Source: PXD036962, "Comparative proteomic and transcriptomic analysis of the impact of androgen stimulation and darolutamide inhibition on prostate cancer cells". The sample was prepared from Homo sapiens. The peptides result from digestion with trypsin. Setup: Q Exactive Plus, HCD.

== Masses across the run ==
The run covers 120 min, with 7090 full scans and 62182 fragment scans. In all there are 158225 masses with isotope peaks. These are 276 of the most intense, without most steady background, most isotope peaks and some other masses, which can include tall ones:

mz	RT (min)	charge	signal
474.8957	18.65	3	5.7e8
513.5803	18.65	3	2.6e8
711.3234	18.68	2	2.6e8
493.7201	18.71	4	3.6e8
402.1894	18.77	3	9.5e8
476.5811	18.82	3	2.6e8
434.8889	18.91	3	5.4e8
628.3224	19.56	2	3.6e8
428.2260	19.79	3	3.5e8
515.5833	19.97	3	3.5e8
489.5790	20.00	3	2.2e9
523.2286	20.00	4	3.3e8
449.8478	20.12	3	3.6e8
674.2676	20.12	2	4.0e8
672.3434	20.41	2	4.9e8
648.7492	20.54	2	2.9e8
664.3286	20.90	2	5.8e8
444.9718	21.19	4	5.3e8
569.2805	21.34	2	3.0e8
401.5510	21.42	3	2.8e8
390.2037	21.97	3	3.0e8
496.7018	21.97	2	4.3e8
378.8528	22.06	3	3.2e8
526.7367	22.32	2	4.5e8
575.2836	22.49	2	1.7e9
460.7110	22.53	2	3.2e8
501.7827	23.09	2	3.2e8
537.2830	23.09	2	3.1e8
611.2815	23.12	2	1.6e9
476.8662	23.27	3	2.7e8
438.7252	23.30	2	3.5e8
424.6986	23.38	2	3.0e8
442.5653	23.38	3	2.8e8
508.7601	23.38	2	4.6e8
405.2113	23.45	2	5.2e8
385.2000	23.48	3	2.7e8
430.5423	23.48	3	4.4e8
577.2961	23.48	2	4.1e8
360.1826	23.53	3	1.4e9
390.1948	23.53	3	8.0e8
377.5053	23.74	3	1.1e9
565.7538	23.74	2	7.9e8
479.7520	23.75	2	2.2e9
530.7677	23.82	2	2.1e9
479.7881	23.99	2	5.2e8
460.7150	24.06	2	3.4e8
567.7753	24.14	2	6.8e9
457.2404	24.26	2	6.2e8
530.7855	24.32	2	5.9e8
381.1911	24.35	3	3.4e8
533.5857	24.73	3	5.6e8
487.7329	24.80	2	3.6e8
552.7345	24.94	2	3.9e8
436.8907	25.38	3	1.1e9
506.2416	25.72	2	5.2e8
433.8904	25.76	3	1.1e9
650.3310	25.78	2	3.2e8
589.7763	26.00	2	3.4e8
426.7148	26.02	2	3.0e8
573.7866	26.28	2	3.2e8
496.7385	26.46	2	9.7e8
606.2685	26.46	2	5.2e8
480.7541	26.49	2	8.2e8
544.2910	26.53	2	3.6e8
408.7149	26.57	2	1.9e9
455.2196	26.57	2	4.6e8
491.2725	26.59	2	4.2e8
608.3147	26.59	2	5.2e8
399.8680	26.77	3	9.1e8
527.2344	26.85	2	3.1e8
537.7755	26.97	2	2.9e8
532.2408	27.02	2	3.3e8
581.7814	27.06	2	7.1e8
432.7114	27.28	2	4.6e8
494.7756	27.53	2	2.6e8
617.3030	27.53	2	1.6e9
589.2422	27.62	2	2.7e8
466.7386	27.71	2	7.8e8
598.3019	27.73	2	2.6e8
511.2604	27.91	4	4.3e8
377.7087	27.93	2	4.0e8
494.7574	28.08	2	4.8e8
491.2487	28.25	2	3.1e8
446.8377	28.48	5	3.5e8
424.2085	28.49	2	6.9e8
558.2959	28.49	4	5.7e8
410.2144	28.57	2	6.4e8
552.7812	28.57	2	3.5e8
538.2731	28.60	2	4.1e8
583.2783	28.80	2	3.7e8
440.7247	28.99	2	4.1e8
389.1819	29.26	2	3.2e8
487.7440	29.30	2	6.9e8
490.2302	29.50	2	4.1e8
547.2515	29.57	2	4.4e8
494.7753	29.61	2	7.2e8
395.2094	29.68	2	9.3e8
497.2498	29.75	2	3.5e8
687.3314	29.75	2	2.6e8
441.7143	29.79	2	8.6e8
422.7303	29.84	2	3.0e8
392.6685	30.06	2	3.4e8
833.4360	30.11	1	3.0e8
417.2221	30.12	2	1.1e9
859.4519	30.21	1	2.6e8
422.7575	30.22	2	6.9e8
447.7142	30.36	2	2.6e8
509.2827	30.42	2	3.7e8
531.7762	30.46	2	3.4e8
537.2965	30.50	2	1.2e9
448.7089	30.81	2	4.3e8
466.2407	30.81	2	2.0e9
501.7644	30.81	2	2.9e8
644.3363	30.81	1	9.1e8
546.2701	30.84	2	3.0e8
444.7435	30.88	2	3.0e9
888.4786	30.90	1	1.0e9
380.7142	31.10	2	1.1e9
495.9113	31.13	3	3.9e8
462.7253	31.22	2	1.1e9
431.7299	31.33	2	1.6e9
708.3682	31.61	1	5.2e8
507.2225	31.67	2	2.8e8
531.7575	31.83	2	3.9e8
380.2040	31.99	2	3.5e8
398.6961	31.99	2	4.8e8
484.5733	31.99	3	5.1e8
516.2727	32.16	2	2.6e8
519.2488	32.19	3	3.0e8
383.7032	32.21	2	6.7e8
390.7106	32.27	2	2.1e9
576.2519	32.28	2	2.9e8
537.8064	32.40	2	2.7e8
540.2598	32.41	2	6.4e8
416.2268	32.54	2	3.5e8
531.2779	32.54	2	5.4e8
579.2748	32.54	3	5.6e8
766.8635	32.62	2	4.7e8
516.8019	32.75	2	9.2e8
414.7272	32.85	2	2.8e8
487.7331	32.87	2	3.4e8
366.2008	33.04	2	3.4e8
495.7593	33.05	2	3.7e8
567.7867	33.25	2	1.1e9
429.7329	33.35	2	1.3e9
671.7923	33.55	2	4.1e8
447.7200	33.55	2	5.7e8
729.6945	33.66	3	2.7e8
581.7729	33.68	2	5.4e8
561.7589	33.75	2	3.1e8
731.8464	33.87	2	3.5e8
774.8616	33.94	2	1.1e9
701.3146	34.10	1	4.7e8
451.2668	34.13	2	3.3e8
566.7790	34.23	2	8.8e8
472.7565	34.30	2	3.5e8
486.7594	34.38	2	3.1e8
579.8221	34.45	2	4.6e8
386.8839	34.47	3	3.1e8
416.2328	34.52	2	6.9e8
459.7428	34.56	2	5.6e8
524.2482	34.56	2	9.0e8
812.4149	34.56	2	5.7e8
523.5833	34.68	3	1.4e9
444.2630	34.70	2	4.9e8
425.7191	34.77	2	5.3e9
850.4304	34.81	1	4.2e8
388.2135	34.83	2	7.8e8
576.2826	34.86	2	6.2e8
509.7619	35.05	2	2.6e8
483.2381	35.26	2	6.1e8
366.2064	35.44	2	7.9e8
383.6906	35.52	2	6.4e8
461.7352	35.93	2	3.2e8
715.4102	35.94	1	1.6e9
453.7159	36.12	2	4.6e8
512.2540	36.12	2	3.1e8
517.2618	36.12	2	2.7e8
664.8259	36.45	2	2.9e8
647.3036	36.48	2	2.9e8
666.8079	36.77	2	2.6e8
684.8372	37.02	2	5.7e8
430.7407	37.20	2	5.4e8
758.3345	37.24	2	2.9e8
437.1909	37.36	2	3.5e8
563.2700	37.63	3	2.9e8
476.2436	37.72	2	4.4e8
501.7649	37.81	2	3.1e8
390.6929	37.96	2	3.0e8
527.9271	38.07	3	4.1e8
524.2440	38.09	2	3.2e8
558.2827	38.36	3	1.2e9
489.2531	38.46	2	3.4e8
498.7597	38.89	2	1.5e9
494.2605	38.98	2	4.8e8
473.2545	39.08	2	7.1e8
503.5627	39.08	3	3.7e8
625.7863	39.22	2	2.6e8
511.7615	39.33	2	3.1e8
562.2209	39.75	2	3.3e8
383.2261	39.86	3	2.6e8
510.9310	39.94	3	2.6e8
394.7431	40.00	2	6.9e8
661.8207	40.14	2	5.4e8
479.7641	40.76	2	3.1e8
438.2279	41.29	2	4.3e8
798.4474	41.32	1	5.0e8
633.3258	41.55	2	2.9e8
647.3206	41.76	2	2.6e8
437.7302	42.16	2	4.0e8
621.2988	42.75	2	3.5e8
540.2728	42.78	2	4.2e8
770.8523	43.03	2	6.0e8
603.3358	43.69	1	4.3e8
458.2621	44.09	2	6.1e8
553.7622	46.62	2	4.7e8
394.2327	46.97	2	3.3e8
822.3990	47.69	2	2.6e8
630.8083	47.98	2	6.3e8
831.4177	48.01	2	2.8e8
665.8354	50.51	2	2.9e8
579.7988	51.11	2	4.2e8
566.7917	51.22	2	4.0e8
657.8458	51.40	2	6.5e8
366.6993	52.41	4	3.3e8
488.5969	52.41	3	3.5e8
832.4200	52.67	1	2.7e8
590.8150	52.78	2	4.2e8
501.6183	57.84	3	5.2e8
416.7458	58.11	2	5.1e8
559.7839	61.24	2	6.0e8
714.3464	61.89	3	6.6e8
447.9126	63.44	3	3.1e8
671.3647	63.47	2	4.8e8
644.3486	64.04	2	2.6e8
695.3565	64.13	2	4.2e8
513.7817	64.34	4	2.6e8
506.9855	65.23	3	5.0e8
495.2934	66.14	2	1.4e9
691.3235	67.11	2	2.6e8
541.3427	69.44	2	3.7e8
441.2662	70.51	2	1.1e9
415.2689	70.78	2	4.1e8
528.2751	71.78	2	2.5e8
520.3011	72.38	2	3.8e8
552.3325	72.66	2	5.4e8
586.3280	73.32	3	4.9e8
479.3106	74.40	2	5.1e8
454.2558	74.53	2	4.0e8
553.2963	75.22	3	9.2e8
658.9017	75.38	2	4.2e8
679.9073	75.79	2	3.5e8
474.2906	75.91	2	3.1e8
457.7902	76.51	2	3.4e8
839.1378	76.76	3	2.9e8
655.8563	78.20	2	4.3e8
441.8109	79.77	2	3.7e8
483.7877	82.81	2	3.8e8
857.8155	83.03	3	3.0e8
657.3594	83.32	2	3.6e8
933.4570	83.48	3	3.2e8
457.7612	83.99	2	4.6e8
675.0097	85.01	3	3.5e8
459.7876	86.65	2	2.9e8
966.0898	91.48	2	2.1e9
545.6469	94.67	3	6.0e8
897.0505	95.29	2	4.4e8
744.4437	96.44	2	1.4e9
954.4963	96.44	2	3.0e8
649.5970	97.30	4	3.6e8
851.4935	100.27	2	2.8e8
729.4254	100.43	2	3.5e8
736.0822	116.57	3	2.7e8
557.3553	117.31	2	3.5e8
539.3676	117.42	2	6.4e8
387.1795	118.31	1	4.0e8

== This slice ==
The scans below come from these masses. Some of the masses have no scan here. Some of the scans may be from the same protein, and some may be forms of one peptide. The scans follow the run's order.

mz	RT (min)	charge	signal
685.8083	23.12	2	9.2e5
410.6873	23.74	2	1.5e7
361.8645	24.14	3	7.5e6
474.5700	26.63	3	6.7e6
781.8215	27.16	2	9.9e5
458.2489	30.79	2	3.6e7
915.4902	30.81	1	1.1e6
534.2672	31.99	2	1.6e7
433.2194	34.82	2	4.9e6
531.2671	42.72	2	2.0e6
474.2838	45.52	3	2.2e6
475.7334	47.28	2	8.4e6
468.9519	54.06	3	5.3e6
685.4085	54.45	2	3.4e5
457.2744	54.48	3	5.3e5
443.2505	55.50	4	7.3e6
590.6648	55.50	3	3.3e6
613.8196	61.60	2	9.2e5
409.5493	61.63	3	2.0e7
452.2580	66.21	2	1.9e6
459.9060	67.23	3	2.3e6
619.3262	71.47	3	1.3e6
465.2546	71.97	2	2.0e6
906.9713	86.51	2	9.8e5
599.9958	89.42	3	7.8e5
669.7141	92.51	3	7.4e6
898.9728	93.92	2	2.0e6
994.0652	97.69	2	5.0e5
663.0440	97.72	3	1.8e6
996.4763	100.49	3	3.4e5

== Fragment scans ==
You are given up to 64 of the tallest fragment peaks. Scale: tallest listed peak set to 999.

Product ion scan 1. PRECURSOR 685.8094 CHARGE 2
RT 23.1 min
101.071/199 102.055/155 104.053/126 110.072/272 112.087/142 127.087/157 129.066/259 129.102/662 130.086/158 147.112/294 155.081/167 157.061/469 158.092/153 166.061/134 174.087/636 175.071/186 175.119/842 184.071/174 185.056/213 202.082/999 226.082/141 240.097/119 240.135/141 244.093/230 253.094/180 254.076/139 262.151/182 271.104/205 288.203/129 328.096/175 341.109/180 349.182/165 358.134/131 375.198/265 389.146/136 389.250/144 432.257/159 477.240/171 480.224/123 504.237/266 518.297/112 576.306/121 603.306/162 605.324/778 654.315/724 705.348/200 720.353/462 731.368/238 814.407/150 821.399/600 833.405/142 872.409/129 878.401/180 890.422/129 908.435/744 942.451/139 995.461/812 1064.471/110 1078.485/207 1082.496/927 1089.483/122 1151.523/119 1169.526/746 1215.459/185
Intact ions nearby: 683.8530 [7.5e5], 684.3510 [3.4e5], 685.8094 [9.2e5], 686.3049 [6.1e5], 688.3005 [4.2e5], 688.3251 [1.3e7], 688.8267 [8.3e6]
Peptide candidates:
- NSSSSSTDSETLR [99%]
Source protein: Synaptotagmin-like protein 2 (SYTL2, Q9HCH5)
Fragment matches: 175.119 [y1+], 288.203 [y2+], 389.250 [y3+], 518.297 [y4+], 605.324 [y5+], 720.353 [y6+], 821.399 [y7+], 908.435 [y8+], 995.461 [y9+], 1082.496 [y10+], 1169.526 [y11+], 202.082 [b2+], 158.092 [y1-NH3+], 890.422 [y8-H2O+], 1151.523 [y11-H2O+], 184.071 [b2-H2O+], 185.056 [b2-NH3+], 271.104 [b3-H2O+], 358.134 [b4-H2O+], 174.087 [a2+], 157.061 [int. SS-H2O], 175.071 [int. SS], 102.055 [immonium E], 112.087 [immonium R-NH3]
Probable second peptide in the scan: ESM[+15.9949]QM[+15.9949]QVEAER (2+), giving 375.198 [y3+], 504.237 [y4+], 603.306 [y5+], 731.368 [y6+], 878.401 [y7+]

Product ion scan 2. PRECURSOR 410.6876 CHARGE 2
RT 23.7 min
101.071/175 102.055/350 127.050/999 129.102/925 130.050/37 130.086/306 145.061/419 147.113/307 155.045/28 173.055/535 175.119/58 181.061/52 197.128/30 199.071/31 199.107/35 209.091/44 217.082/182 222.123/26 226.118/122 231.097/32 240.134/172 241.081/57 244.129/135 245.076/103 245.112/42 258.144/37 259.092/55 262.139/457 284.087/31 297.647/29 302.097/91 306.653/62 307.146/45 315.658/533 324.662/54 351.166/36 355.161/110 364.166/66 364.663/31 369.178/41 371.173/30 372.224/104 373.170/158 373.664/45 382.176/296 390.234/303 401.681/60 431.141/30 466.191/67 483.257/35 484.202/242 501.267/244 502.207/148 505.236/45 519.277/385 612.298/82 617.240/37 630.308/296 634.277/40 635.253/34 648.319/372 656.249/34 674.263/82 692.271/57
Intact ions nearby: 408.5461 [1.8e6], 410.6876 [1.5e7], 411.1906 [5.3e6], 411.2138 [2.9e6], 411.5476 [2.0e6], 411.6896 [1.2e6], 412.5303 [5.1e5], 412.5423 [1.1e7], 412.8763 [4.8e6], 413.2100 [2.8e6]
Peptide candidates: no peptide assigned

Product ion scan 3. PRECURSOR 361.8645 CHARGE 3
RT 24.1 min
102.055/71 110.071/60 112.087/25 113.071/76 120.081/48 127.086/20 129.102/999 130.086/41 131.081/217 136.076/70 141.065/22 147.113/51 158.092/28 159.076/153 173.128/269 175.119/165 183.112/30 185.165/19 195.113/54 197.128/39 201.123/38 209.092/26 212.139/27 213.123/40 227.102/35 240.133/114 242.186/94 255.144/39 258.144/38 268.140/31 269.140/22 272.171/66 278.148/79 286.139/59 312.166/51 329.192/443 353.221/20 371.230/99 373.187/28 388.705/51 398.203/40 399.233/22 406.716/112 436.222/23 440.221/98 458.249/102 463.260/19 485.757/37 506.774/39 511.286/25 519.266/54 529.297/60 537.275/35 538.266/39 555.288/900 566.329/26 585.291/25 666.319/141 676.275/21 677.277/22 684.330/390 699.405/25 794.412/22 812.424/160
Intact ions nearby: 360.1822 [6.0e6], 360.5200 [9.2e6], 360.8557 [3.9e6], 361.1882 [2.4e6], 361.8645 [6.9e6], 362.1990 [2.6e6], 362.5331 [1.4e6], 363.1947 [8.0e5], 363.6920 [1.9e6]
Peptide candidates:
- ASLKEPEGPR [99%]
Source protein: Probable cysteine--tRNA ligase, mitochondrial (CARS2, Q9HA77)
Fragment matches: 175.119 [y1+], 272.171 [y2+], 329.192 [y3+], 555.288 [y5+], 278.148 [y5++], 684.330 [y6+], 463.260 [y8++], 506.774 [y9++], 159.076 [b2+], 529.297 [b5+], 158.092 [y1-NH3+], 255.144 [y2-NH3+], 312.166 [y3-NH3+], 440.221 [y4-H2O+], 537.275 [y5-H2O+], 538.266 [y5-NH3+], 269.140 [y5-H2O++], 666.319 [y6-H2O+], 141.065 [b2-H2O+], 511.286 [b5-H2O+], 131.081 [a2+], 173.128 [int. SL-CO], 183.112 [int. SL-H2O], 201.123 [int. SL], 209.092 [int. EP-H2O], 227.102 [int. EP], 240.133 [int. KE-H2O], 242.186 [int. LK], 258.144 [int. KE], 353.221 [int. LKE-H2O], 371.230 [int. LKE], 102.055 [immonium E], 112.087 [immonium R-NH3]

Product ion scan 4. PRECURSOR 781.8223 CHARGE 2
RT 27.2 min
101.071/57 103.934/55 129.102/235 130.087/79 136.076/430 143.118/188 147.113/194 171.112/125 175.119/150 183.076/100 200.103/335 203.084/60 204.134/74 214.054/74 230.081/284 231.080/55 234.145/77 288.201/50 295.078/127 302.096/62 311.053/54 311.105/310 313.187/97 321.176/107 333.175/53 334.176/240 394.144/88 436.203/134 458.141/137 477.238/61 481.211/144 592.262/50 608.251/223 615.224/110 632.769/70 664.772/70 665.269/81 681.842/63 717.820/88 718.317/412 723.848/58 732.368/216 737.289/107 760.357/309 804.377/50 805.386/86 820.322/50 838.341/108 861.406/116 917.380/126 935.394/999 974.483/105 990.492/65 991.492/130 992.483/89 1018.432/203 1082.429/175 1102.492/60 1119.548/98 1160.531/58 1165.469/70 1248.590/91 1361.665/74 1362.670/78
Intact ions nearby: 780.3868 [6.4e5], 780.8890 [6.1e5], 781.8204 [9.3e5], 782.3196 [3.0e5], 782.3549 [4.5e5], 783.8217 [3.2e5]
Peptide candidates:
- AVYM[+15.9949]M[+15.9949]PTEGDDSSK [99%]
Source protein: Ubiquitin carboxyl-terminal hydrolase 7 (USP7, Q93009)
Fragment matches: 147.113 [y1+], 234.145 [y2+], 321.176 [y3+], 436.203 [y4+], 608.251 [y6+], 737.289 [y7+], 838.341 [y8+], 935.394 [y9+], 1082.429 [y10+], 171.112 [b2+], 334.176 [b3+], 481.211 [b4+], 129.102 [y1-H2O+], 130.087 [y1-NH3+], 917.380 [y9-H2O+], 1018.432 [y10-CH4SO+], 1165.469 [y11-CH4SO+], 143.118 [a2+], 302.096 [int. EGD], 458.141 [int. YM[+15.9949]M[+15.9949]], 615.224 [int. PTEGDD], 136.076 [immonium Y]

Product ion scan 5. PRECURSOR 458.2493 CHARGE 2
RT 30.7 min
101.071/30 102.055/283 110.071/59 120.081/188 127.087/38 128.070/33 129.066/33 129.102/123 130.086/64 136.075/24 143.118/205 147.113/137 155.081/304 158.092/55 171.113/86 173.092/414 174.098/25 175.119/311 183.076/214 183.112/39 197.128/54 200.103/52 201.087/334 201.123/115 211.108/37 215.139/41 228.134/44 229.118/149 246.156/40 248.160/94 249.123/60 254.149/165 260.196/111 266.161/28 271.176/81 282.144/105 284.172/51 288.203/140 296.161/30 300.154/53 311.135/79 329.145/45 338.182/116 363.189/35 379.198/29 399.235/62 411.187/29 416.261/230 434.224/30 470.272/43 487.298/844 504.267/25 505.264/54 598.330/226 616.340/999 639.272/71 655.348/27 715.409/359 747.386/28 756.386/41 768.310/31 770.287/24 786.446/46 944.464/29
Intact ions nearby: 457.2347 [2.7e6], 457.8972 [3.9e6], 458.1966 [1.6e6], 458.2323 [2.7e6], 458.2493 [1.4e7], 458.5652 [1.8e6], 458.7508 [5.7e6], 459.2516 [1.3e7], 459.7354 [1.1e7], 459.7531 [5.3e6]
Peptide candidates:
- EAVEAQIR [99%]
Source protein: Lipopolysaccharide-responsive and beige-like anchor protein (LRBA, P50851)
Fragment matches: 175.119 [y1+], 288.203 [y2+], 416.261 [y3+], 487.298 [y4+], 616.340 [y5+], 715.409 [y6+], 786.446 [y7+], 201.087 [b2+], 300.154 [b3+], 158.092 [y1-NH3+], 271.176 [y2-NH3+], 399.235 [y3-NH3+], 470.272 [y4-NH3+], 598.330 [y5-H2O+], 183.076 [b2-H2O+], 282.144 [b3-H2O+], 411.187 [b4-H2O+], 102.055 [a1+], 173.092 [a2+], 143.118 [int. AV-CO], 171.113 [int. AV], 200.103 [int. AQ], 201.123 [int. VE-CO], 211.108 [int. VE-H2O], 229.118 [int. VE], 311.135 [int. EAQ-H2O], 329.145 [int. EAQ], 101.071 [immonium Q]

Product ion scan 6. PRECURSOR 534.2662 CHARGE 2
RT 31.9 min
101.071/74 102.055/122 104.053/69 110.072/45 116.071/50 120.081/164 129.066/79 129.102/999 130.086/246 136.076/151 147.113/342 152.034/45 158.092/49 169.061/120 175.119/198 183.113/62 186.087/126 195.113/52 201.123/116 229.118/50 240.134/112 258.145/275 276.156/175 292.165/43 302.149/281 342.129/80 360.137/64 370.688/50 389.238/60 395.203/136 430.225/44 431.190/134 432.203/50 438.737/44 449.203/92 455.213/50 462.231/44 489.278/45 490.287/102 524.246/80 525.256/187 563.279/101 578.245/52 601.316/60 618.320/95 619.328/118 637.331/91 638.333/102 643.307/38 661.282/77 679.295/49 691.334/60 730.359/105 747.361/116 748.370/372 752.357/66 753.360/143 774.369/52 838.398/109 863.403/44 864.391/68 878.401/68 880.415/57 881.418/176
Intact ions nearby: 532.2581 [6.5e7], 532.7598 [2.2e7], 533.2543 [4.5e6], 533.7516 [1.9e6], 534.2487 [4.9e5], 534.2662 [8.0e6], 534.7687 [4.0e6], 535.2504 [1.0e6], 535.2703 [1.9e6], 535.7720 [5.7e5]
Peptide candidates:
- [+27.9949]-YKEETIEK [85%]
Source protein: Large ribosomal subunit protein uL24 (RPL26, P61254)
Fragment matches: 147.113 [y1+], 276.156 [y2+], 389.238 [y3+], 490.287 [y4+], 619.328 [y5+], 748.370 [y6+], 438.737 [y7++], 449.203 [b3+], 578.245 [b4+], 679.295 [b5+], 129.102 [y1-H2O+], 130.086 [y1-NH3+], 258.145 [y2-H2O+], 601.316 [y5-H2O+], 730.359 [y6-H2O+], 430.225 [y7-NH3++], 302.149 [b2-H2O+], 431.190 [b3-H2O+], 661.282 [b5-H2O+], 774.369 [b6-H2O+], 292.165 [a2+], 525.256 [prec-H2O++], 342.129 [int. EET-H2O], 360.137 [int. EET], 102.055 [immonium E], 136.076 [immonium Y]

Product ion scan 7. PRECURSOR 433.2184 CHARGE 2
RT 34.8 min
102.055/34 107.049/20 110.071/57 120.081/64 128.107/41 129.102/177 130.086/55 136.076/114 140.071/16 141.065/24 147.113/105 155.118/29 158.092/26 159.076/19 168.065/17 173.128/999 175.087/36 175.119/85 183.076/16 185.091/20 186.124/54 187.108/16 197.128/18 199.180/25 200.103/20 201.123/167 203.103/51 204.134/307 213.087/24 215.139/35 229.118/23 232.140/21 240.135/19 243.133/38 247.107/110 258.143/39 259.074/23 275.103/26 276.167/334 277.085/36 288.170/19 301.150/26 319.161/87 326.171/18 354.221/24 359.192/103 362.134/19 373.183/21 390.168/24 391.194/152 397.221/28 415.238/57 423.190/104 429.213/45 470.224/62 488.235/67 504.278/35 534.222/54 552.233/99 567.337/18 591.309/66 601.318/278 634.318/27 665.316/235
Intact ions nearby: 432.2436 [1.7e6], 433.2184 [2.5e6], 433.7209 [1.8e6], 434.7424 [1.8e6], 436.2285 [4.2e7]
Peptide candidates:
- SLLEM[+15.9949]EK [90%]
Source protein: Protein phosphatase 1 regulatory subunit 12A (PPP1R12A, O14974)
Fragment matches: 147.113 [y1+], 423.190 [y3+], 552.233 [y4+], 665.316 [y5+], 201.123 [b2+], 129.102 [y1-H2O+], 130.086 [y1-NH3+], 258.143 [y2-H2O+], 359.192 [y3-CH4SO+], 488.235 [y4-CH4SO+], 534.222 [y4-H2O+], 601.318 [y5-CH4SO+], 173.128 [a2+], 390.168 [int. LEM[+15.9949]], 102.055 [immonium E]

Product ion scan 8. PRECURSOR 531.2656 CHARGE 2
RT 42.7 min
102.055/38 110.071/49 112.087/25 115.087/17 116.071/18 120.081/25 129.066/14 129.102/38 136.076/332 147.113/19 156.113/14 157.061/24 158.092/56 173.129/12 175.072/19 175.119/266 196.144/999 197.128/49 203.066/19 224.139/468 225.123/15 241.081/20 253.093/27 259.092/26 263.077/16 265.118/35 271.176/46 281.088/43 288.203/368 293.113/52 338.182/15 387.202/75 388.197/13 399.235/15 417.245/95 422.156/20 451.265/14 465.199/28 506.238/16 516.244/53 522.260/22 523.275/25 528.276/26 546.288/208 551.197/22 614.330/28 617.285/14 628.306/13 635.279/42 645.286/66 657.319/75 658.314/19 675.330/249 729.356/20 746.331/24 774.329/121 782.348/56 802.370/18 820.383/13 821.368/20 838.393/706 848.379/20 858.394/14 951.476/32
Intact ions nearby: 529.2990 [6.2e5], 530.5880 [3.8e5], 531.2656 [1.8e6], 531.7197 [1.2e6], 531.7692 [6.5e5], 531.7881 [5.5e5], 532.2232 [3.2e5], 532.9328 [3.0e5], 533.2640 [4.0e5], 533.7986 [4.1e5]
Peptide candidates: not identified

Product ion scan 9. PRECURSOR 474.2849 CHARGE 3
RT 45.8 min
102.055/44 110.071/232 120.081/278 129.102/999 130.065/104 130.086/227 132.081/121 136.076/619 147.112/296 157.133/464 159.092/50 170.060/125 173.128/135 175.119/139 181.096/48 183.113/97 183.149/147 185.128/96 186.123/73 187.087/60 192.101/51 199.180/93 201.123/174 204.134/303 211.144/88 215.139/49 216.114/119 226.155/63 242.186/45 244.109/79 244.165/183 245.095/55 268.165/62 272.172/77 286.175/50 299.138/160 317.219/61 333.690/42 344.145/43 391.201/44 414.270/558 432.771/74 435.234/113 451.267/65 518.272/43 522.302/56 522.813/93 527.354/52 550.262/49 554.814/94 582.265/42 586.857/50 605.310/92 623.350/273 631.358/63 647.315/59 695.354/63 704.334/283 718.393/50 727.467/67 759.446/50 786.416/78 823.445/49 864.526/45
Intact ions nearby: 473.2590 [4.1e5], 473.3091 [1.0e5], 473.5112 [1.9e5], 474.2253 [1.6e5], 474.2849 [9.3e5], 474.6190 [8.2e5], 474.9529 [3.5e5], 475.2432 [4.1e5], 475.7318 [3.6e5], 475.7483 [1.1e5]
Peptide candidates:
- ALKPM[+15.9949]HSLIPLGK [99%]
Source protein: Lipopolysaccharide-responsive and beige-like anchor protein (LRBA, P50851)
Fragment matches: 147.112 [y1+], 204.134 [y2+], 317.219 [y3+], 414.270 [y4+], 527.354 [y5+], 727.467 [y7+], 864.526 [y8+], 432.771 [y8++], 554.814 [y10++], 185.128 [b2+], 391.201 [b7++], 129.102 [y1-H2O+], 130.086 [y1-NH3+], 186.123 [y2-H2O+], 522.813 [y10-CH4SO++], 157.133 [a2+], 268.165 [int. PLG], 451.267 [int. HSLI], 695.354 [int. PM[+15.9949]HSLI], 110.071 [immonium H]

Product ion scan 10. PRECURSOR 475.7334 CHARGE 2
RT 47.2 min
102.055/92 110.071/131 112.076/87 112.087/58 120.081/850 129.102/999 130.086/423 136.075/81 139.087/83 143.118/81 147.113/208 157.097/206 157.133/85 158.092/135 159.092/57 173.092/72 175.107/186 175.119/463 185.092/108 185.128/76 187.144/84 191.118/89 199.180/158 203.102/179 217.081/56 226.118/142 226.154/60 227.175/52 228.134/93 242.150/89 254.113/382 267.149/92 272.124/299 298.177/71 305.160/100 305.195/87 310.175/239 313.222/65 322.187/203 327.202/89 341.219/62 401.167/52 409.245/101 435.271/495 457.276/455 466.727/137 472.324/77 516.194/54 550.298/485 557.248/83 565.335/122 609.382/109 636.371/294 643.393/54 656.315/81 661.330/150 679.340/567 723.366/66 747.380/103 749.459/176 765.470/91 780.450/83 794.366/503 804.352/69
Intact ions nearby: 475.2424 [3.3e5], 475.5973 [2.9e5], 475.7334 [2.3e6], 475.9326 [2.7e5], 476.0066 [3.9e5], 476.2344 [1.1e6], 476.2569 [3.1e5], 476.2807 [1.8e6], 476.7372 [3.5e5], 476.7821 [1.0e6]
Peptide candidates:
- [+27.9949]-KDEDLFR [90%]
Source protein: Barrier-to-autointegration factor (BANF1, O75531)
Fragment matches: 175.119 [y1+], 322.187 [y2+], 435.271 [y3+], 550.298 [y4+], 679.340 [y5+], 794.366 [y6+], 157.097 [b1+], 272.124 [b2+], 401.167 [b3+], 516.194 [b4+], 158.092 [y1-NH3+], 305.160 [y2-NH3+], 661.330 [y5-H2O+], 254.113 [b2-H2O+], 129.102 [a1+], 466.727 [prec-H2O++], 102.055 [immonium E], 112.087 [immonium R-NH3], 120.081 [immonium F]

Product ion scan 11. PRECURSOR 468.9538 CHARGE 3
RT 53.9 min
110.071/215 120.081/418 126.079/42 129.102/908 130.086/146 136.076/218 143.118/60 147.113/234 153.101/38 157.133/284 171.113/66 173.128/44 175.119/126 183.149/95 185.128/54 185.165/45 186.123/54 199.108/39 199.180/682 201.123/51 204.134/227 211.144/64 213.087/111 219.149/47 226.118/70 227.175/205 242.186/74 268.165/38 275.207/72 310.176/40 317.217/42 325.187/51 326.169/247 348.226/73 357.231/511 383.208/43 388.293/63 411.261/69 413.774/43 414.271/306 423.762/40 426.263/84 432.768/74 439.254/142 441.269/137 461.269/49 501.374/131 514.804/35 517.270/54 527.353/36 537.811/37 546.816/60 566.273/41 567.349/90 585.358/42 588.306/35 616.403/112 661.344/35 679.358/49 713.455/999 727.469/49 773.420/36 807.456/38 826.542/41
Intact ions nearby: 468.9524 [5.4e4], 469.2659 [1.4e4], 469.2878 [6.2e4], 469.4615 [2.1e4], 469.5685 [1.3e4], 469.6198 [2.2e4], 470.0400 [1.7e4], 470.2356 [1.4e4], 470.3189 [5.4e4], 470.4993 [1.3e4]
Against scan 9, the neutral mass is about 15.99 Da lighter. Recurring here: scan 9's b2+, y1+, y2+, y3+, y4+, y5+, y7+ and y8++. Moved by the same mass, divided by the ion's charge: scan 9's b7++ to 383.208, y10++ to 546.816.
Peptide candidates:
- ALKPMHSLIPLGK [99%]
Source protein: Lipopolysaccharide-responsive and beige-like anchor protein (LRBA, P50851)
Fragment matches: 147.113 [y1+], 204.134 [y2+], 317.217 [y3+], 414.271 [y4+], 527.353 [y5+], 727.469 [y7+], 432.768 [y8++], 546.816 [y10++], 185.128 [b2+], 383.208 [b7++], 129.102 [y1-H2O+], 130.086 [y1-NH3+], 186.123 [y2-H2O+], 423.762 [y8-H2O++], 537.811 [y10-H2O++], 661.344 [b6-NH3+], 157.133 [a2+], 268.165 [int. PLG], 411.261 [int. SLIP], 566.273 [int. PMHSL], 679.358 [int. PMHSLI], 110.071 [immonium H]

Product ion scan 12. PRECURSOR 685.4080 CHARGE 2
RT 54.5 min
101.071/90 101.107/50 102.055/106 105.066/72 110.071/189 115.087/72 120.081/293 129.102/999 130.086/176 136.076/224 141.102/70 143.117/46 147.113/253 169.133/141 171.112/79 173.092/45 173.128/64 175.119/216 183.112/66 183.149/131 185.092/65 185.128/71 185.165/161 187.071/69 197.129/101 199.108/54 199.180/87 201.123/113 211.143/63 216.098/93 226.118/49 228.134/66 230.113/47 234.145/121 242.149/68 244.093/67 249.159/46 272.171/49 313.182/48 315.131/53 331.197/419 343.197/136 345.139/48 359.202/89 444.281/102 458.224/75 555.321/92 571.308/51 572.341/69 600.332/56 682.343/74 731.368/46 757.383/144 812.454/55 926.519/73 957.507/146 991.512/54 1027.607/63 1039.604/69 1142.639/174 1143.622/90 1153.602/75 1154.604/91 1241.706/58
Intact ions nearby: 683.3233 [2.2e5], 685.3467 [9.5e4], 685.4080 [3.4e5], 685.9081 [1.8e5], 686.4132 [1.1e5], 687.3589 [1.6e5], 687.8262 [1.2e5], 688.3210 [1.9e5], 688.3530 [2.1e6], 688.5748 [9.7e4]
Peptide candidates:
- KVN[+0.9840]GTAIIQLPSK [99%]
Source protein: Large ribosomal subunit protein uL2m (MRPL2, Q5T653)
Fragment matches: 147.113 [y1+], 234.145 [y2+], 331.197 [y3+], 444.281 [y4+], 572.341 [y5+], 1027.607 [y10+], 1142.639 [y11+], 1241.706 [y12+], 343.197 [b3+], 1039.604 [b10+], 129.102 [y1-H2O+], 130.086 [y1-NH3+], 211.143 [b2-NH3+], 101.107 [a1+], 230.113 [int. GTA], 345.139 [int. N[+0.9840]GTA], 101.071 [immonium Q]

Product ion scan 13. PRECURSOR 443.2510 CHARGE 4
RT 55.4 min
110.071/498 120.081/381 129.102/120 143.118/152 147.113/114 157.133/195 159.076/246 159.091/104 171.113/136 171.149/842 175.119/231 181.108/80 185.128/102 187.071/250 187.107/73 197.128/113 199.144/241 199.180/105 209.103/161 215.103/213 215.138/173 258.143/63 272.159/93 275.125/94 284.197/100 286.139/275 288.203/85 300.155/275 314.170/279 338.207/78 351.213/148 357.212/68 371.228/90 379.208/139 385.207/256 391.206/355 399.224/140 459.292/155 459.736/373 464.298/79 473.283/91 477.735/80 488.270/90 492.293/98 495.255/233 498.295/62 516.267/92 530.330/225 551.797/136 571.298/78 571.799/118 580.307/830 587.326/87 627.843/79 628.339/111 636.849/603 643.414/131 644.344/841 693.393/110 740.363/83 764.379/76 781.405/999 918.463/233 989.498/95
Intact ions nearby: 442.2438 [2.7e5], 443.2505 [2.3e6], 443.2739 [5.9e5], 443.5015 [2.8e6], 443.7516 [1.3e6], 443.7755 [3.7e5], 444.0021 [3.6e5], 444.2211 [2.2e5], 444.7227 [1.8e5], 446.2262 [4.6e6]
Peptide candidates:
- VVDAILGLAHHGNGQLR [99%]
Source protein: Probable cysteine--tRNA ligase, mitochondrial (CARS2, Q9HA77)
Fragment matches: 175.119 [y1+], 288.203 [y2+], 473.283 [y4+], 587.326 [y5+], 644.344 [y6+], 781.405 [y7+], 391.206 [y7++], 918.463 [y8+], 459.736 [y8++], 989.498 [y9+], 495.255 [y9++], 551.797 [y10++], 580.307 [y11++], 636.849 [y12++], 693.393 [y13++], 199.144 [b2+], 314.170 [b3+], 385.207 [b4+], 498.295 [b5+], 764.379 [y7-NH3+], 571.799 [y11-NH3++], 628.339 [y12-NH3++], 171.149 [a2+], 357.212 [a4+], 143.118 [int. LG-CO], 157.133 [int. AI-CO], 159.076 [int. DA-CO], 171.113 [int. LG], 181.108 [int. AH-CO], 185.128 [int. AI], 187.071 [int. DA], 187.107 [int. VD-CO], 209.103 [int. AH], 215.103 [int. VD], 275.125 [int. HH], 284.197 [int. ILG], 286.139 [int. VDA], 300.155 [int. DAI], 379.208 [int. GLAH], 399.224 [int. VDAI], 110.071 [immonium H]

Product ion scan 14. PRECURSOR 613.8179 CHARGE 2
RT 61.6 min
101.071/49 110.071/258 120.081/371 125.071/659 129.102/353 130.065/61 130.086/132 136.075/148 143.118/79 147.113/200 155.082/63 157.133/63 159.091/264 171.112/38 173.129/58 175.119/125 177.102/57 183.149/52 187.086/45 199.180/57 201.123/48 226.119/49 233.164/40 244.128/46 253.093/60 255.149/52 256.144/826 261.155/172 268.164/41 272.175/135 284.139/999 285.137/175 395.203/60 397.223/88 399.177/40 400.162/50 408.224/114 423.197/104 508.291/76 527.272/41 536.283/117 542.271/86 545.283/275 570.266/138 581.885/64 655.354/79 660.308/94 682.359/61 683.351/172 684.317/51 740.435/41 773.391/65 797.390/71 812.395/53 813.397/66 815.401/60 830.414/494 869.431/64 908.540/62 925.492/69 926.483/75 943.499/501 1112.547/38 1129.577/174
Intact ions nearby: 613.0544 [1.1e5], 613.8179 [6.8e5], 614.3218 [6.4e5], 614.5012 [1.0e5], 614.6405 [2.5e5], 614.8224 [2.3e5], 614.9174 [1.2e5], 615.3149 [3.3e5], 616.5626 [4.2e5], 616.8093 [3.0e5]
Peptide candidates:
- PWLGLDHFNK [99%]
Source protein: Ubiquitin carboxyl-terminal hydrolase 7 (USP7, Q93009)
Fragment matches: 147.113 [y1+], 261.155 [y2+], 408.224 [y3+], 545.283 [y4+], 660.308 [y5+], 773.391 [y6+], 830.414 [y7+], 943.499 [y8+], 1129.577 [y9+], 284.139 [b2+], 397.223 [b3+], 682.359 [b6+], 129.102 [y1-H2O+], 130.086 [y1-NH3+], 244.128 [y2-NH3+], 527.272 [y4-H2O+], 925.492 [y8-H2O+], 1112.547 [y9-NH3+], 256.144 [a2+], 143.118 [int. LG-CO], 171.112 [int. LG], 253.093 [int. DH], 399.177 [int. HFN], 400.162 [int. DHF], 423.197 [int. GLDH], 110.071 [immonium H], 120.081 [immonium F], 159.091 [immonium W]

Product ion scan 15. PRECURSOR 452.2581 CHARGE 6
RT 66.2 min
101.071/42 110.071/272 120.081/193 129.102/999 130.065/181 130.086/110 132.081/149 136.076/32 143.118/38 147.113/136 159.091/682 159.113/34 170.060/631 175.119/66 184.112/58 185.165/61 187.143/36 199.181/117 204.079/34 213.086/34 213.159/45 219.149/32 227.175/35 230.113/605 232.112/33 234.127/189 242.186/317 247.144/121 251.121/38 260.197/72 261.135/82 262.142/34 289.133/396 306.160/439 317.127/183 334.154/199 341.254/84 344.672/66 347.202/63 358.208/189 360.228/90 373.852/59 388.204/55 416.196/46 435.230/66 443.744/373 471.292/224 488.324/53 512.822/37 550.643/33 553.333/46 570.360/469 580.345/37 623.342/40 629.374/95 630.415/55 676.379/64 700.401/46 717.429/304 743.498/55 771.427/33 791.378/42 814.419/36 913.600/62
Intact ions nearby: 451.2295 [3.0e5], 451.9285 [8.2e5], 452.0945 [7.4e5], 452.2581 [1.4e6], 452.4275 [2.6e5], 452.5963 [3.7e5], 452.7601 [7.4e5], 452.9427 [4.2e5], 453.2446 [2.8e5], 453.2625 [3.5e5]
Peptide candidates:
- ILKDQDTLIQ[+0.9840]HGIHDGLTVHLVIK picked at isotope +1 [30%]
- ILKDQDTLIQHGIHDGLTVHLVIK picked at isotope +2 [15%]
The extra dalton could be deamidation or an isotope peak.
Source protein: Ubiquilin-2 (UBQLN2, Q9UHD9), if the peptide is right
Fragment matches for the first candidate: 147.113 [y1+], 260.197 [y2+], 227.175 [b2+], 814.419 [b7+], 129.102 [y1-H2O+], 130.086 [y1-NH3+], 242.186 [y2-H2O+], 341.254 [y3-H2O+], 580.345 [b5-H2O+], 199.181 [a2+], 101.071 [immonium Q], 110.071 [immonium H]

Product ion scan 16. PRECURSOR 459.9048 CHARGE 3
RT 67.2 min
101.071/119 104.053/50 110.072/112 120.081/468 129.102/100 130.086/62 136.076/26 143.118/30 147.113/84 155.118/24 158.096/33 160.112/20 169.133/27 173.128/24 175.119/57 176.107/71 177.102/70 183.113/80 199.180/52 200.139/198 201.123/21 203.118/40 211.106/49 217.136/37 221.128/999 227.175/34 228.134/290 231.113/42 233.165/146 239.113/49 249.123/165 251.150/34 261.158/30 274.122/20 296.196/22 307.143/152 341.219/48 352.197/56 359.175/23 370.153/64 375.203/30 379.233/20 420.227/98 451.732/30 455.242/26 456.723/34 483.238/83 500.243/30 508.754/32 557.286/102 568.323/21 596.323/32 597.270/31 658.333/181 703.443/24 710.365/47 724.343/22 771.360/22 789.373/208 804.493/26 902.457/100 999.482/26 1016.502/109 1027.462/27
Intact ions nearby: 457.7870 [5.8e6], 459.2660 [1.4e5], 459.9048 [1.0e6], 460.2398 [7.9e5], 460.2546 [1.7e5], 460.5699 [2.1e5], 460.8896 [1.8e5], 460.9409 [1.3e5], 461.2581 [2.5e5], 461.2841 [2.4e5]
Peptide candidates:
- TFINLMTHIC[+57.0215]K [99%]
Source protein: V-type proton ATPase subunit H (ATP6V1H, Q9UI12)
Fragment matches: 147.113 [y1+], 307.143 [y2+], 420.227 [y3+], 557.286 [y4+], 658.333 [y5+], 789.373 [y6+], 902.457 [y7+], 451.732 [y7++], 1016.502 [y8+], 508.754 [y8++], 249.123 [b2+], 129.102 [y1-H2O+], 130.086 [y1-NH3+], 771.360 [y6-H2O+], 999.482 [y8-NH3+], 500.243 [y8-NH3++], 231.113 [b2-H2O+], 221.128 [a2+], 200.139 [int. IN-CO], 228.134 [int. IN], 233.165 [int. FI-CO], 239.113 [int. TH], 251.150 [int. HI], 261.158 [int. FI], 274.122 [int. IC[+57.0215]], 341.219 [int. INL], 352.197 [int. THI], 359.175 [int. NLM], 370.153 [int. MTH], 375.203 [int. FIN], 483.238 [int. LMTH], 104.053 [immonium M], 110.072 [immonium H], 120.081 [immonium F]

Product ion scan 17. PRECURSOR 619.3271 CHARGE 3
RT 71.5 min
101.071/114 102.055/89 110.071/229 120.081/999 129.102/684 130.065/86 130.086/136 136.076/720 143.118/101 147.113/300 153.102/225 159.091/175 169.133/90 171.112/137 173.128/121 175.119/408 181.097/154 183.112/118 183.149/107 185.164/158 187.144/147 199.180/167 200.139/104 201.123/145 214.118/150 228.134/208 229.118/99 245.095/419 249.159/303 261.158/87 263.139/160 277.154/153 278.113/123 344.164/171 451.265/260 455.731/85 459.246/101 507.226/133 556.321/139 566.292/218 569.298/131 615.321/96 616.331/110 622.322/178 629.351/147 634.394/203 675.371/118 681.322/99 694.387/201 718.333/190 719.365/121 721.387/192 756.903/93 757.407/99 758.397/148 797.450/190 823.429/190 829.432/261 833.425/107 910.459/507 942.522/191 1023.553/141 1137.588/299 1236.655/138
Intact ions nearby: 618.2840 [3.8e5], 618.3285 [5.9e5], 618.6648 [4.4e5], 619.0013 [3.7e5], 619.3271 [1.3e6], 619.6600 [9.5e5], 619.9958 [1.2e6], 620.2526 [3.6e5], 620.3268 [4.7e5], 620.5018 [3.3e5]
Peptide candidates:
- PM[+15.9949]VYLVNLSEKDYIR [99%]
Source protein: Obg-like ATPase 1 (OLA1, Q9NTK5)
Fragment matches: 175.119 [y1+], 451.265 [y3+], 566.292 [y4+], 694.387 [y5+], 823.429 [y6+], 910.459 [y7+], 455.731 [y7++], 1023.553 [y8+], 1137.588 [y9+], 569.298 [y9++], 1236.655 [y10+], 675.371 [y11++], 756.903 [y12++], 245.095 [b2+], 344.164 [b3+], 507.226 [b4+], 833.425 [b7+], 181.097 [b2-CH4SO+], 102.055 [immonium E], 136.076 [immonium Y], 757.407 [y12++ M+1]

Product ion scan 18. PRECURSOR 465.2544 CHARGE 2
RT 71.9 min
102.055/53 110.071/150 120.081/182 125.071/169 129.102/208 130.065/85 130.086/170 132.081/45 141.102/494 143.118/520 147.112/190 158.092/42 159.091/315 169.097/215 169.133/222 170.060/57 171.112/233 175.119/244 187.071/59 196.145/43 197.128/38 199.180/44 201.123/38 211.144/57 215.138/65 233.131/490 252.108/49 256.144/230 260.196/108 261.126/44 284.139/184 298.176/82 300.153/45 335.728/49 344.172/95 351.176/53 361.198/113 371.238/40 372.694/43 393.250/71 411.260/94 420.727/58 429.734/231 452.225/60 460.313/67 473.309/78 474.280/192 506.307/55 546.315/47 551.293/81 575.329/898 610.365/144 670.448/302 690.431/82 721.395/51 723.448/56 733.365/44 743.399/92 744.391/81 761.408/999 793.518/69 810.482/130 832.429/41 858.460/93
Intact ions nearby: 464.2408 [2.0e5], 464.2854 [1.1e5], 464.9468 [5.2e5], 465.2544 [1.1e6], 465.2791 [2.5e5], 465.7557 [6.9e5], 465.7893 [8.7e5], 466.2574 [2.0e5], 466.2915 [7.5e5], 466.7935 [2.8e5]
Peptide candidates:
- APWTLWR [99%]
Source protein: Palmitoyltransferase ZDHHC20 (ZDHHC20, Q5W0Z9)
Fragment matches: 175.119 [y1+], 361.198 [y2+], 474.280 [y3+], 575.329 [y4+], 761.408 [y5+], 858.460 [y6+], 429.734 [y6++], 169.097 [b2+], 158.092 [y1-NH3+], 344.172 [y2-NH3+], 743.399 [y5-H2O+], 372.694 [y5-NH3++], 420.727 [y6-H2O++], 551.293 [b5-H2O+], 141.102 [a2+], 197.128 [int. TL-H2O], 215.138 [int. TL], 256.144 [int. PW-CO], 284.139 [int. PW], 159.091 [immonium W]
Probable second peptide in the scan: LGIEGLSLHNVLK (3+), giving 147.112 [y1+], 171.112 [b2+], 260.196 [y2+], 473.309 [y4+], 610.365 [y5+], 723.448 [y6+], 810.482 [y7+]

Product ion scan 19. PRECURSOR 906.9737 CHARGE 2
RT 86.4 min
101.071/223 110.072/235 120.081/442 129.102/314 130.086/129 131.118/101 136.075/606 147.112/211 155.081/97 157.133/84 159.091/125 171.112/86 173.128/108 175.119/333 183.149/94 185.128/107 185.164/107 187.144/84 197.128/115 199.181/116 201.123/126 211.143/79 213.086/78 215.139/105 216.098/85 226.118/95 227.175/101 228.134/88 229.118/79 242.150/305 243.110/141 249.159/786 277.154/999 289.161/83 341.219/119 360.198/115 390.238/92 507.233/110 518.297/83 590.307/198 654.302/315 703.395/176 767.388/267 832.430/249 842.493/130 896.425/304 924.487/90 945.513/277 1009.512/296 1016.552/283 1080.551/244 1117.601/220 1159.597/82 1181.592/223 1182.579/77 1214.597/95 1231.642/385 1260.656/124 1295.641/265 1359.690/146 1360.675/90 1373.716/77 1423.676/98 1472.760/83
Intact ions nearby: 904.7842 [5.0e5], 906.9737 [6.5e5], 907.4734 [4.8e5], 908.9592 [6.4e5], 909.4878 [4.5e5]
Peptide candidates:
- YLLQNTALEIFM[+15.9949]ANR [99%]
Source protein: Lipopolysaccharide-responsive and beige-like anchor protein (LRBA, P50851)
Fragment matches: 175.119 [y1+], 289.161 [y2+], 360.198 [y3+], 507.233 [y4+], 654.302 [y5+], 767.388 [y6+], 896.425 [y7+], 1009.512 [y8+], 1080.551 [y9+], 1181.592 [y10+], 1295.641 [y11+], 277.154 [b2+], 390.238 [b3+], 518.297 [b4+], 590.307 [y5-CH4SO+], 832.430 [y7-CH4SO+], 945.513 [y8-CH4SO+], 1016.552 [y9-CH4SO+], 1117.601 [y10-CH4SO+], 1231.642 [y11-CH4SO+], 249.159 [a2+], 157.133 [int. AL-CO], 185.128 [int. AL], 199.181 [int. LL-CO], 216.098 [int. NT], 227.175 [int. LL], 242.150 [int. LQ], 243.110 [int. QN], 101.071 [immonium Q], 120.081 [immonium F], 136.075 [immonium Y]

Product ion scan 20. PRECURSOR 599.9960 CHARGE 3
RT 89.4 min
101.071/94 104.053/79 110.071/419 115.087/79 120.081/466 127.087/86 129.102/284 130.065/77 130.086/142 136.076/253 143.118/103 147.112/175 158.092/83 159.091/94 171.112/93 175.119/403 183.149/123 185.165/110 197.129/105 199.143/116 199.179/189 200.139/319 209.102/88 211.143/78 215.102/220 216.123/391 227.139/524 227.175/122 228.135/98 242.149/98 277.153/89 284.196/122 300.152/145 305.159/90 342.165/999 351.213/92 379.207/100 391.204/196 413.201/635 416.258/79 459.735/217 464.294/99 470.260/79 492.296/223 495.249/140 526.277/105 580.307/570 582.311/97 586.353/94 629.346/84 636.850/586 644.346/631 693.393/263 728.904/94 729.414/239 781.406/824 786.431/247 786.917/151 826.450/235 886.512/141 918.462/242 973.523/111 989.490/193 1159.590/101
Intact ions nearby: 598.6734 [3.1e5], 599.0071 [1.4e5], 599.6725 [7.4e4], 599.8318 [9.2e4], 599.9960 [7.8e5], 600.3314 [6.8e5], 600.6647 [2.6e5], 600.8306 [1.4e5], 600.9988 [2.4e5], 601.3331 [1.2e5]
Relative to scan 13, this peptide measures about 27.99 Da heavier. The peaks in common include that scan's y7++, y8+, y8++, y9+, y9++, y11++, y12++ and y13++. Shifted by that mass: that scan's b2+ to 227.139, b3+ to 342.165, b4+ to 413.201, b5+ to 526.277.
Peptide candidates:
- [+27.9949]-VVDAILGLAHHGNGQLR [85%]
Source protein: Probable cysteine--tRNA ligase, mitochondrial (CARS2, Q9HA77)
Fragment matches: 175.119 [y1+], 416.258 [y3+], 644.346 [y6+], 781.406 [y7+], 391.204 [y7++], 918.462 [y8+], 459.735 [y8++], 989.490 [y9+], 495.249 [y9++], 1159.590 [y11+], 580.307 [y11++], 636.850 [y12++], 693.393 [y13++], 728.904 [y14++], 786.431 [y15++], 227.139 [b2+], 342.165 [b3+], 413.201 [b4+], 526.277 [b5+], 158.092 [y1-NH3+], 199.143 [a2+], 143.118 [int. LG-CO], 171.112 [int. LG], 199.179 [int. IL-CO], 209.102 [int. AH], 215.102 [int. VD], 227.175 [int. IL], 242.149 [int. QL], 284.196 [int. ILG], 379.207 [int. GLAH], 101.071 [immonium Q], 110.071 [immonium H]

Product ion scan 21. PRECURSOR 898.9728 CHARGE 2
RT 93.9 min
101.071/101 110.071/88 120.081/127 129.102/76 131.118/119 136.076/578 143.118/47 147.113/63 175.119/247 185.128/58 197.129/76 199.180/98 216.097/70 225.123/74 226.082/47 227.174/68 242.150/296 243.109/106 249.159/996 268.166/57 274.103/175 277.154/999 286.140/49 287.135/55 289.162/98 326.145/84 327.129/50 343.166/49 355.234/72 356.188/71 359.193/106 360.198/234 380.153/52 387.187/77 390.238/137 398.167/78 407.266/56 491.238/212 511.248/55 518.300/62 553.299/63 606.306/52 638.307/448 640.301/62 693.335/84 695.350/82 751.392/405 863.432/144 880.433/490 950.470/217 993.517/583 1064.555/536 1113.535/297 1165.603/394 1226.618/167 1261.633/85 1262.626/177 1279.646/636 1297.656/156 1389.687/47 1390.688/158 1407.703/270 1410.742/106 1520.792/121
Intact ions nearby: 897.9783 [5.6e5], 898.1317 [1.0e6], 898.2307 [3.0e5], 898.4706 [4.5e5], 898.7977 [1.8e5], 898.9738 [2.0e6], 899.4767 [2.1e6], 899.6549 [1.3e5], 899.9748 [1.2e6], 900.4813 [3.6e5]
Relative to scan 19, the neutral mass is about 16.00 Da lighter. Recurring here: that scan's b2+, b3+, b4+, y1+, y2+ and y3+. Shifted by that mass: that scan's y4+ to 491.238, y5+ to 638.307, y6+ to 751.392, y7+ to 880.433, y8+ to 993.517.
Peptide candidates:
- YLLQNTALEIFMANR [99%]
Source protein: Lipopolysaccharide-responsive and beige-like anchor protein (LRBA, P50851)
Fragment matches: 175.119 [y1+], 289.162 [y2+], 360.198 [y3+], 491.238 [y4+], 638.307 [y5+], 751.392 [y6+], 880.433 [y7+], 993.517 [y8+], 1064.555 [y9+], 1165.603 [y10+], 1279.646 [y11+], 1407.703 [y12+], 1520.792 [y13+], 277.154 [b2+], 390.238 [b3+], 518.300 [b4+], 1261.633 [y11-H2O+], 1262.626 [y11-NH3+], 1389.687 [y12-H2O+], 1390.688 [y12-NH3+], 695.350 [y12-H2O++], 249.159 [a2+], 185.128 [int. AL], 199.180 [int. LL-CO], 216.097 [int. NT], 227.174 [int. LL], 242.150 [int. LQ], 243.109 [int. QN], 287.135 [int. NTA], 355.234 [int. LLQ], 101.071 [immonium Q], 120.081 [immonium F], 136.076 [immonium Y]
Probable second peptide in the scan: TDGILALYSGLSASLC[+57.0215]R (2+), giving 274.103 [b3+], 387.187 [b4+], 606.306 [y5+], 693.335 [y6+], 950.470 [y9+], 1113.535 [y10+], 1226.618 [y11+], 1297.656 [y12+], 1410.742 [y13+]

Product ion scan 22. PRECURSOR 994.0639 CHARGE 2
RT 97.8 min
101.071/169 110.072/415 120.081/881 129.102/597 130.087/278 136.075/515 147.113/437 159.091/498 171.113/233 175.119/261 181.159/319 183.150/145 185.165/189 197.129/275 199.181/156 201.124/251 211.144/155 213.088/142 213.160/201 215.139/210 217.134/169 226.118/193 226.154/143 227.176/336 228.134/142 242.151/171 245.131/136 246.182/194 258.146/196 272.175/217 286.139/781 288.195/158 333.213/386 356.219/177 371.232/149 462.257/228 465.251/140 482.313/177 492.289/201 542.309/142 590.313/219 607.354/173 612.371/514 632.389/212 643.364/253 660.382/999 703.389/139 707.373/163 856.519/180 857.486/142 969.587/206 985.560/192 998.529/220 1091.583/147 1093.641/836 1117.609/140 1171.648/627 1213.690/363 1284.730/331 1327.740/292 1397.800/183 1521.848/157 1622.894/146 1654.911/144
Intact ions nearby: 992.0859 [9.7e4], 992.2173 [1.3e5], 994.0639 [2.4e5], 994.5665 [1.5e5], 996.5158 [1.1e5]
Peptide candidates:
- RYNIIPVLSDILQESVK [99%]
Source protein: V-type proton ATPase subunit H (ATP6V1H, Q9UI12)
Fragment matches: 147.113 [y1+], 246.182 [y2+], 333.213 [y3+], 462.257 [y4+], 590.313 [y5+], 703.389 [y6+], 1327.740 [y12+], 660.382 [b5+], 969.587 [b8+], 1171.648 [b10+], 1284.730 [b11+], 1397.800 [b12+], 1654.911 [b14+], 129.102 [y1-H2O+], 130.087 [y1-NH3+], 643.364 [b5-NH3+], 632.389 [a5+], 985.560 [prec-NH3++], 101.071 [immonium Q], 136.075 [immonium Y]

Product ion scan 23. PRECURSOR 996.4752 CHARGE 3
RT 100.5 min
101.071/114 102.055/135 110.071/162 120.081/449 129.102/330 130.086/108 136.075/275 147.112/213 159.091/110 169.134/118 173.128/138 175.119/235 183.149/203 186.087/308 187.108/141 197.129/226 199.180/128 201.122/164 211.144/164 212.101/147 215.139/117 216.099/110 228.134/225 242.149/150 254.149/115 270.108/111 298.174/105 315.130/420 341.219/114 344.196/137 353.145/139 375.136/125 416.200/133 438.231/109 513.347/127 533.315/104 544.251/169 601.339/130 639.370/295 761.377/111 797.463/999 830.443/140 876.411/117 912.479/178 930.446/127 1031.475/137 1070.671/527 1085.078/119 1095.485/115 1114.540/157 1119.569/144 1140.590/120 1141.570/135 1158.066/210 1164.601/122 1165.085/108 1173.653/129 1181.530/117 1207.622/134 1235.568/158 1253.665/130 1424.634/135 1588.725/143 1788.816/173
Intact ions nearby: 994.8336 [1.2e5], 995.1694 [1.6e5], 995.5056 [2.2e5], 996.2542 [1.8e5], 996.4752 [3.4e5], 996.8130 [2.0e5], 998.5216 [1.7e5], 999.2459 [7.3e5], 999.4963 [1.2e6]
Peptide candidates:
- ANEMNISPASLASLYEEDFKQ[+0.9840]DMAALK [80%]
Source protein: Probable cysteine--tRNA ligase, mitochondrial (CARS2, Q9HA77), if the peptide is right
Fragment matches: 147.112 [y1+], 533.315 [y5+], 1588.725 [y13+], 1788.816 [y15+], 930.446 [y16++], 1114.540 [y20++], 1158.066 [y21++], 186.087 [b2+], 315.130 [b3+], 129.102 [y1-H2O+], 130.086 [y1-NH3+], 298.174 [int. ISP], 375.136 [int. NEM], 102.055 [immonium E], 120.081 [immonium F], 136.075 [immonium Y]

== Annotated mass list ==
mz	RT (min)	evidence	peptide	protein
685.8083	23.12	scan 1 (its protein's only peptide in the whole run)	NSSSSSTDSETLR	SYTL2 (rests on one peptide)
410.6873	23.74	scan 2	unlabelled	-
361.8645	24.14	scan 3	ASLKEPEGPR	CARS2
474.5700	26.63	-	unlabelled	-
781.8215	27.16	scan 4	AVYM[+15.9949]M[+15.9949]PTEGDDSSK	USP7
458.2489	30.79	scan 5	EAVEAQIR	LRBA
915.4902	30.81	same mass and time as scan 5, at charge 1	EAVEAQIR	LRBA
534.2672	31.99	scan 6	[+27.9949]-YKEETIEK	RPL26
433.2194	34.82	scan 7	SLLEM[+15.9949]EK	PPP1R12A
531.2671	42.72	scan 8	unlabelled	-
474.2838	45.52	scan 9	ALKPM[+15.9949]HSLIPLGK	LRBA
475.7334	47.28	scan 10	[+27.9949]-KDEDLFR	BANF1
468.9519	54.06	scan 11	ALKPMHSLIPLGK	LRBA
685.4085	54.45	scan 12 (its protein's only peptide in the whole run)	KVN[+0.9840]GTAIIQLPSK	MRPL2 (rests on one peptide)
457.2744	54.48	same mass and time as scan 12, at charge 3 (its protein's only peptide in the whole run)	KVN[+0.9840]GTAIIQLPSK	MRPL2 (rests on one peptide)
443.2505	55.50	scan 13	VVDAILGLAHHGNGQLR	CARS2
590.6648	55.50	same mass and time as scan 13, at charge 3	VVDAILGLAHHGNGQLR	CARS2
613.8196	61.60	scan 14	PWLGLDHFNK	USP7
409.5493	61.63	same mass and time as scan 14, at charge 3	PWLGLDHFNK	USP7
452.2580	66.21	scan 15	ILKDQDTLIQ[+0.9840]HGIHDGLTVHLVIK picked at isotope +1 (only a guess)	UBQLN2, if the peptide is right
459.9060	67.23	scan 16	TFINLMTHIC[+57.0215]K	ATP6V1H
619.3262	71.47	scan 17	PM[+15.9949]VYLVNLSEKDYIR	OLA1
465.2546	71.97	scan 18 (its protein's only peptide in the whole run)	APWTLWR	ZDHHC20 (rests on one peptide)
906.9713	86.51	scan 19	YLLQNTALEIFM[+15.9949]ANR	LRBA
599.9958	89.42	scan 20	[+27.9949]-VVDAILGLAHHGNGQLR	CARS2
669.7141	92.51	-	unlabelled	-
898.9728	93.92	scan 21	YLLQNTALEIFMANR	LRBA
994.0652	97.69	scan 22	RYNIIPVLSDILQESVK	ATP6V1H
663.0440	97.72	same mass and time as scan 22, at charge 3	RYNIIPVLSDILQESVK	ATP6V1H
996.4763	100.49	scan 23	ANEMNISPASLASLYEEDFKQ[+0.9840]DMAALK (uncertain)	CARS2, if the peptide is right

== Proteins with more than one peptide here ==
- Scans 3, 13 and 20: 2 peptides of Probable cysteine--tRNA ligase, mitochondrial (CARS2, Q9HA77). These scans cover residues 419-445 of its 564 residues. Scan 23 may belong here too.
- Scans 4 and 14: 2 peptides of Ubiquitin carboxyl-terminal hydrolase 7 (USP7, Q93009). These scans cover residues 241-254 and 1075-1084 of its 1102 residues.
- Scans 5, 9, 11, 19 and 21: 3 peptides of Lipopolysaccharide-responsive and beige-like anchor protein (LRBA, P50851). These scans cover residues 1471-1483, 2146-2160 and 2465-2472 of its 2863 residues.
- Scans 16 and 22: 2 peptides of V-type proton ATPase subunit H (ATP6V1H, Q9UI12). These scans cover residues 76-86 and 262-278 of its 483 residues.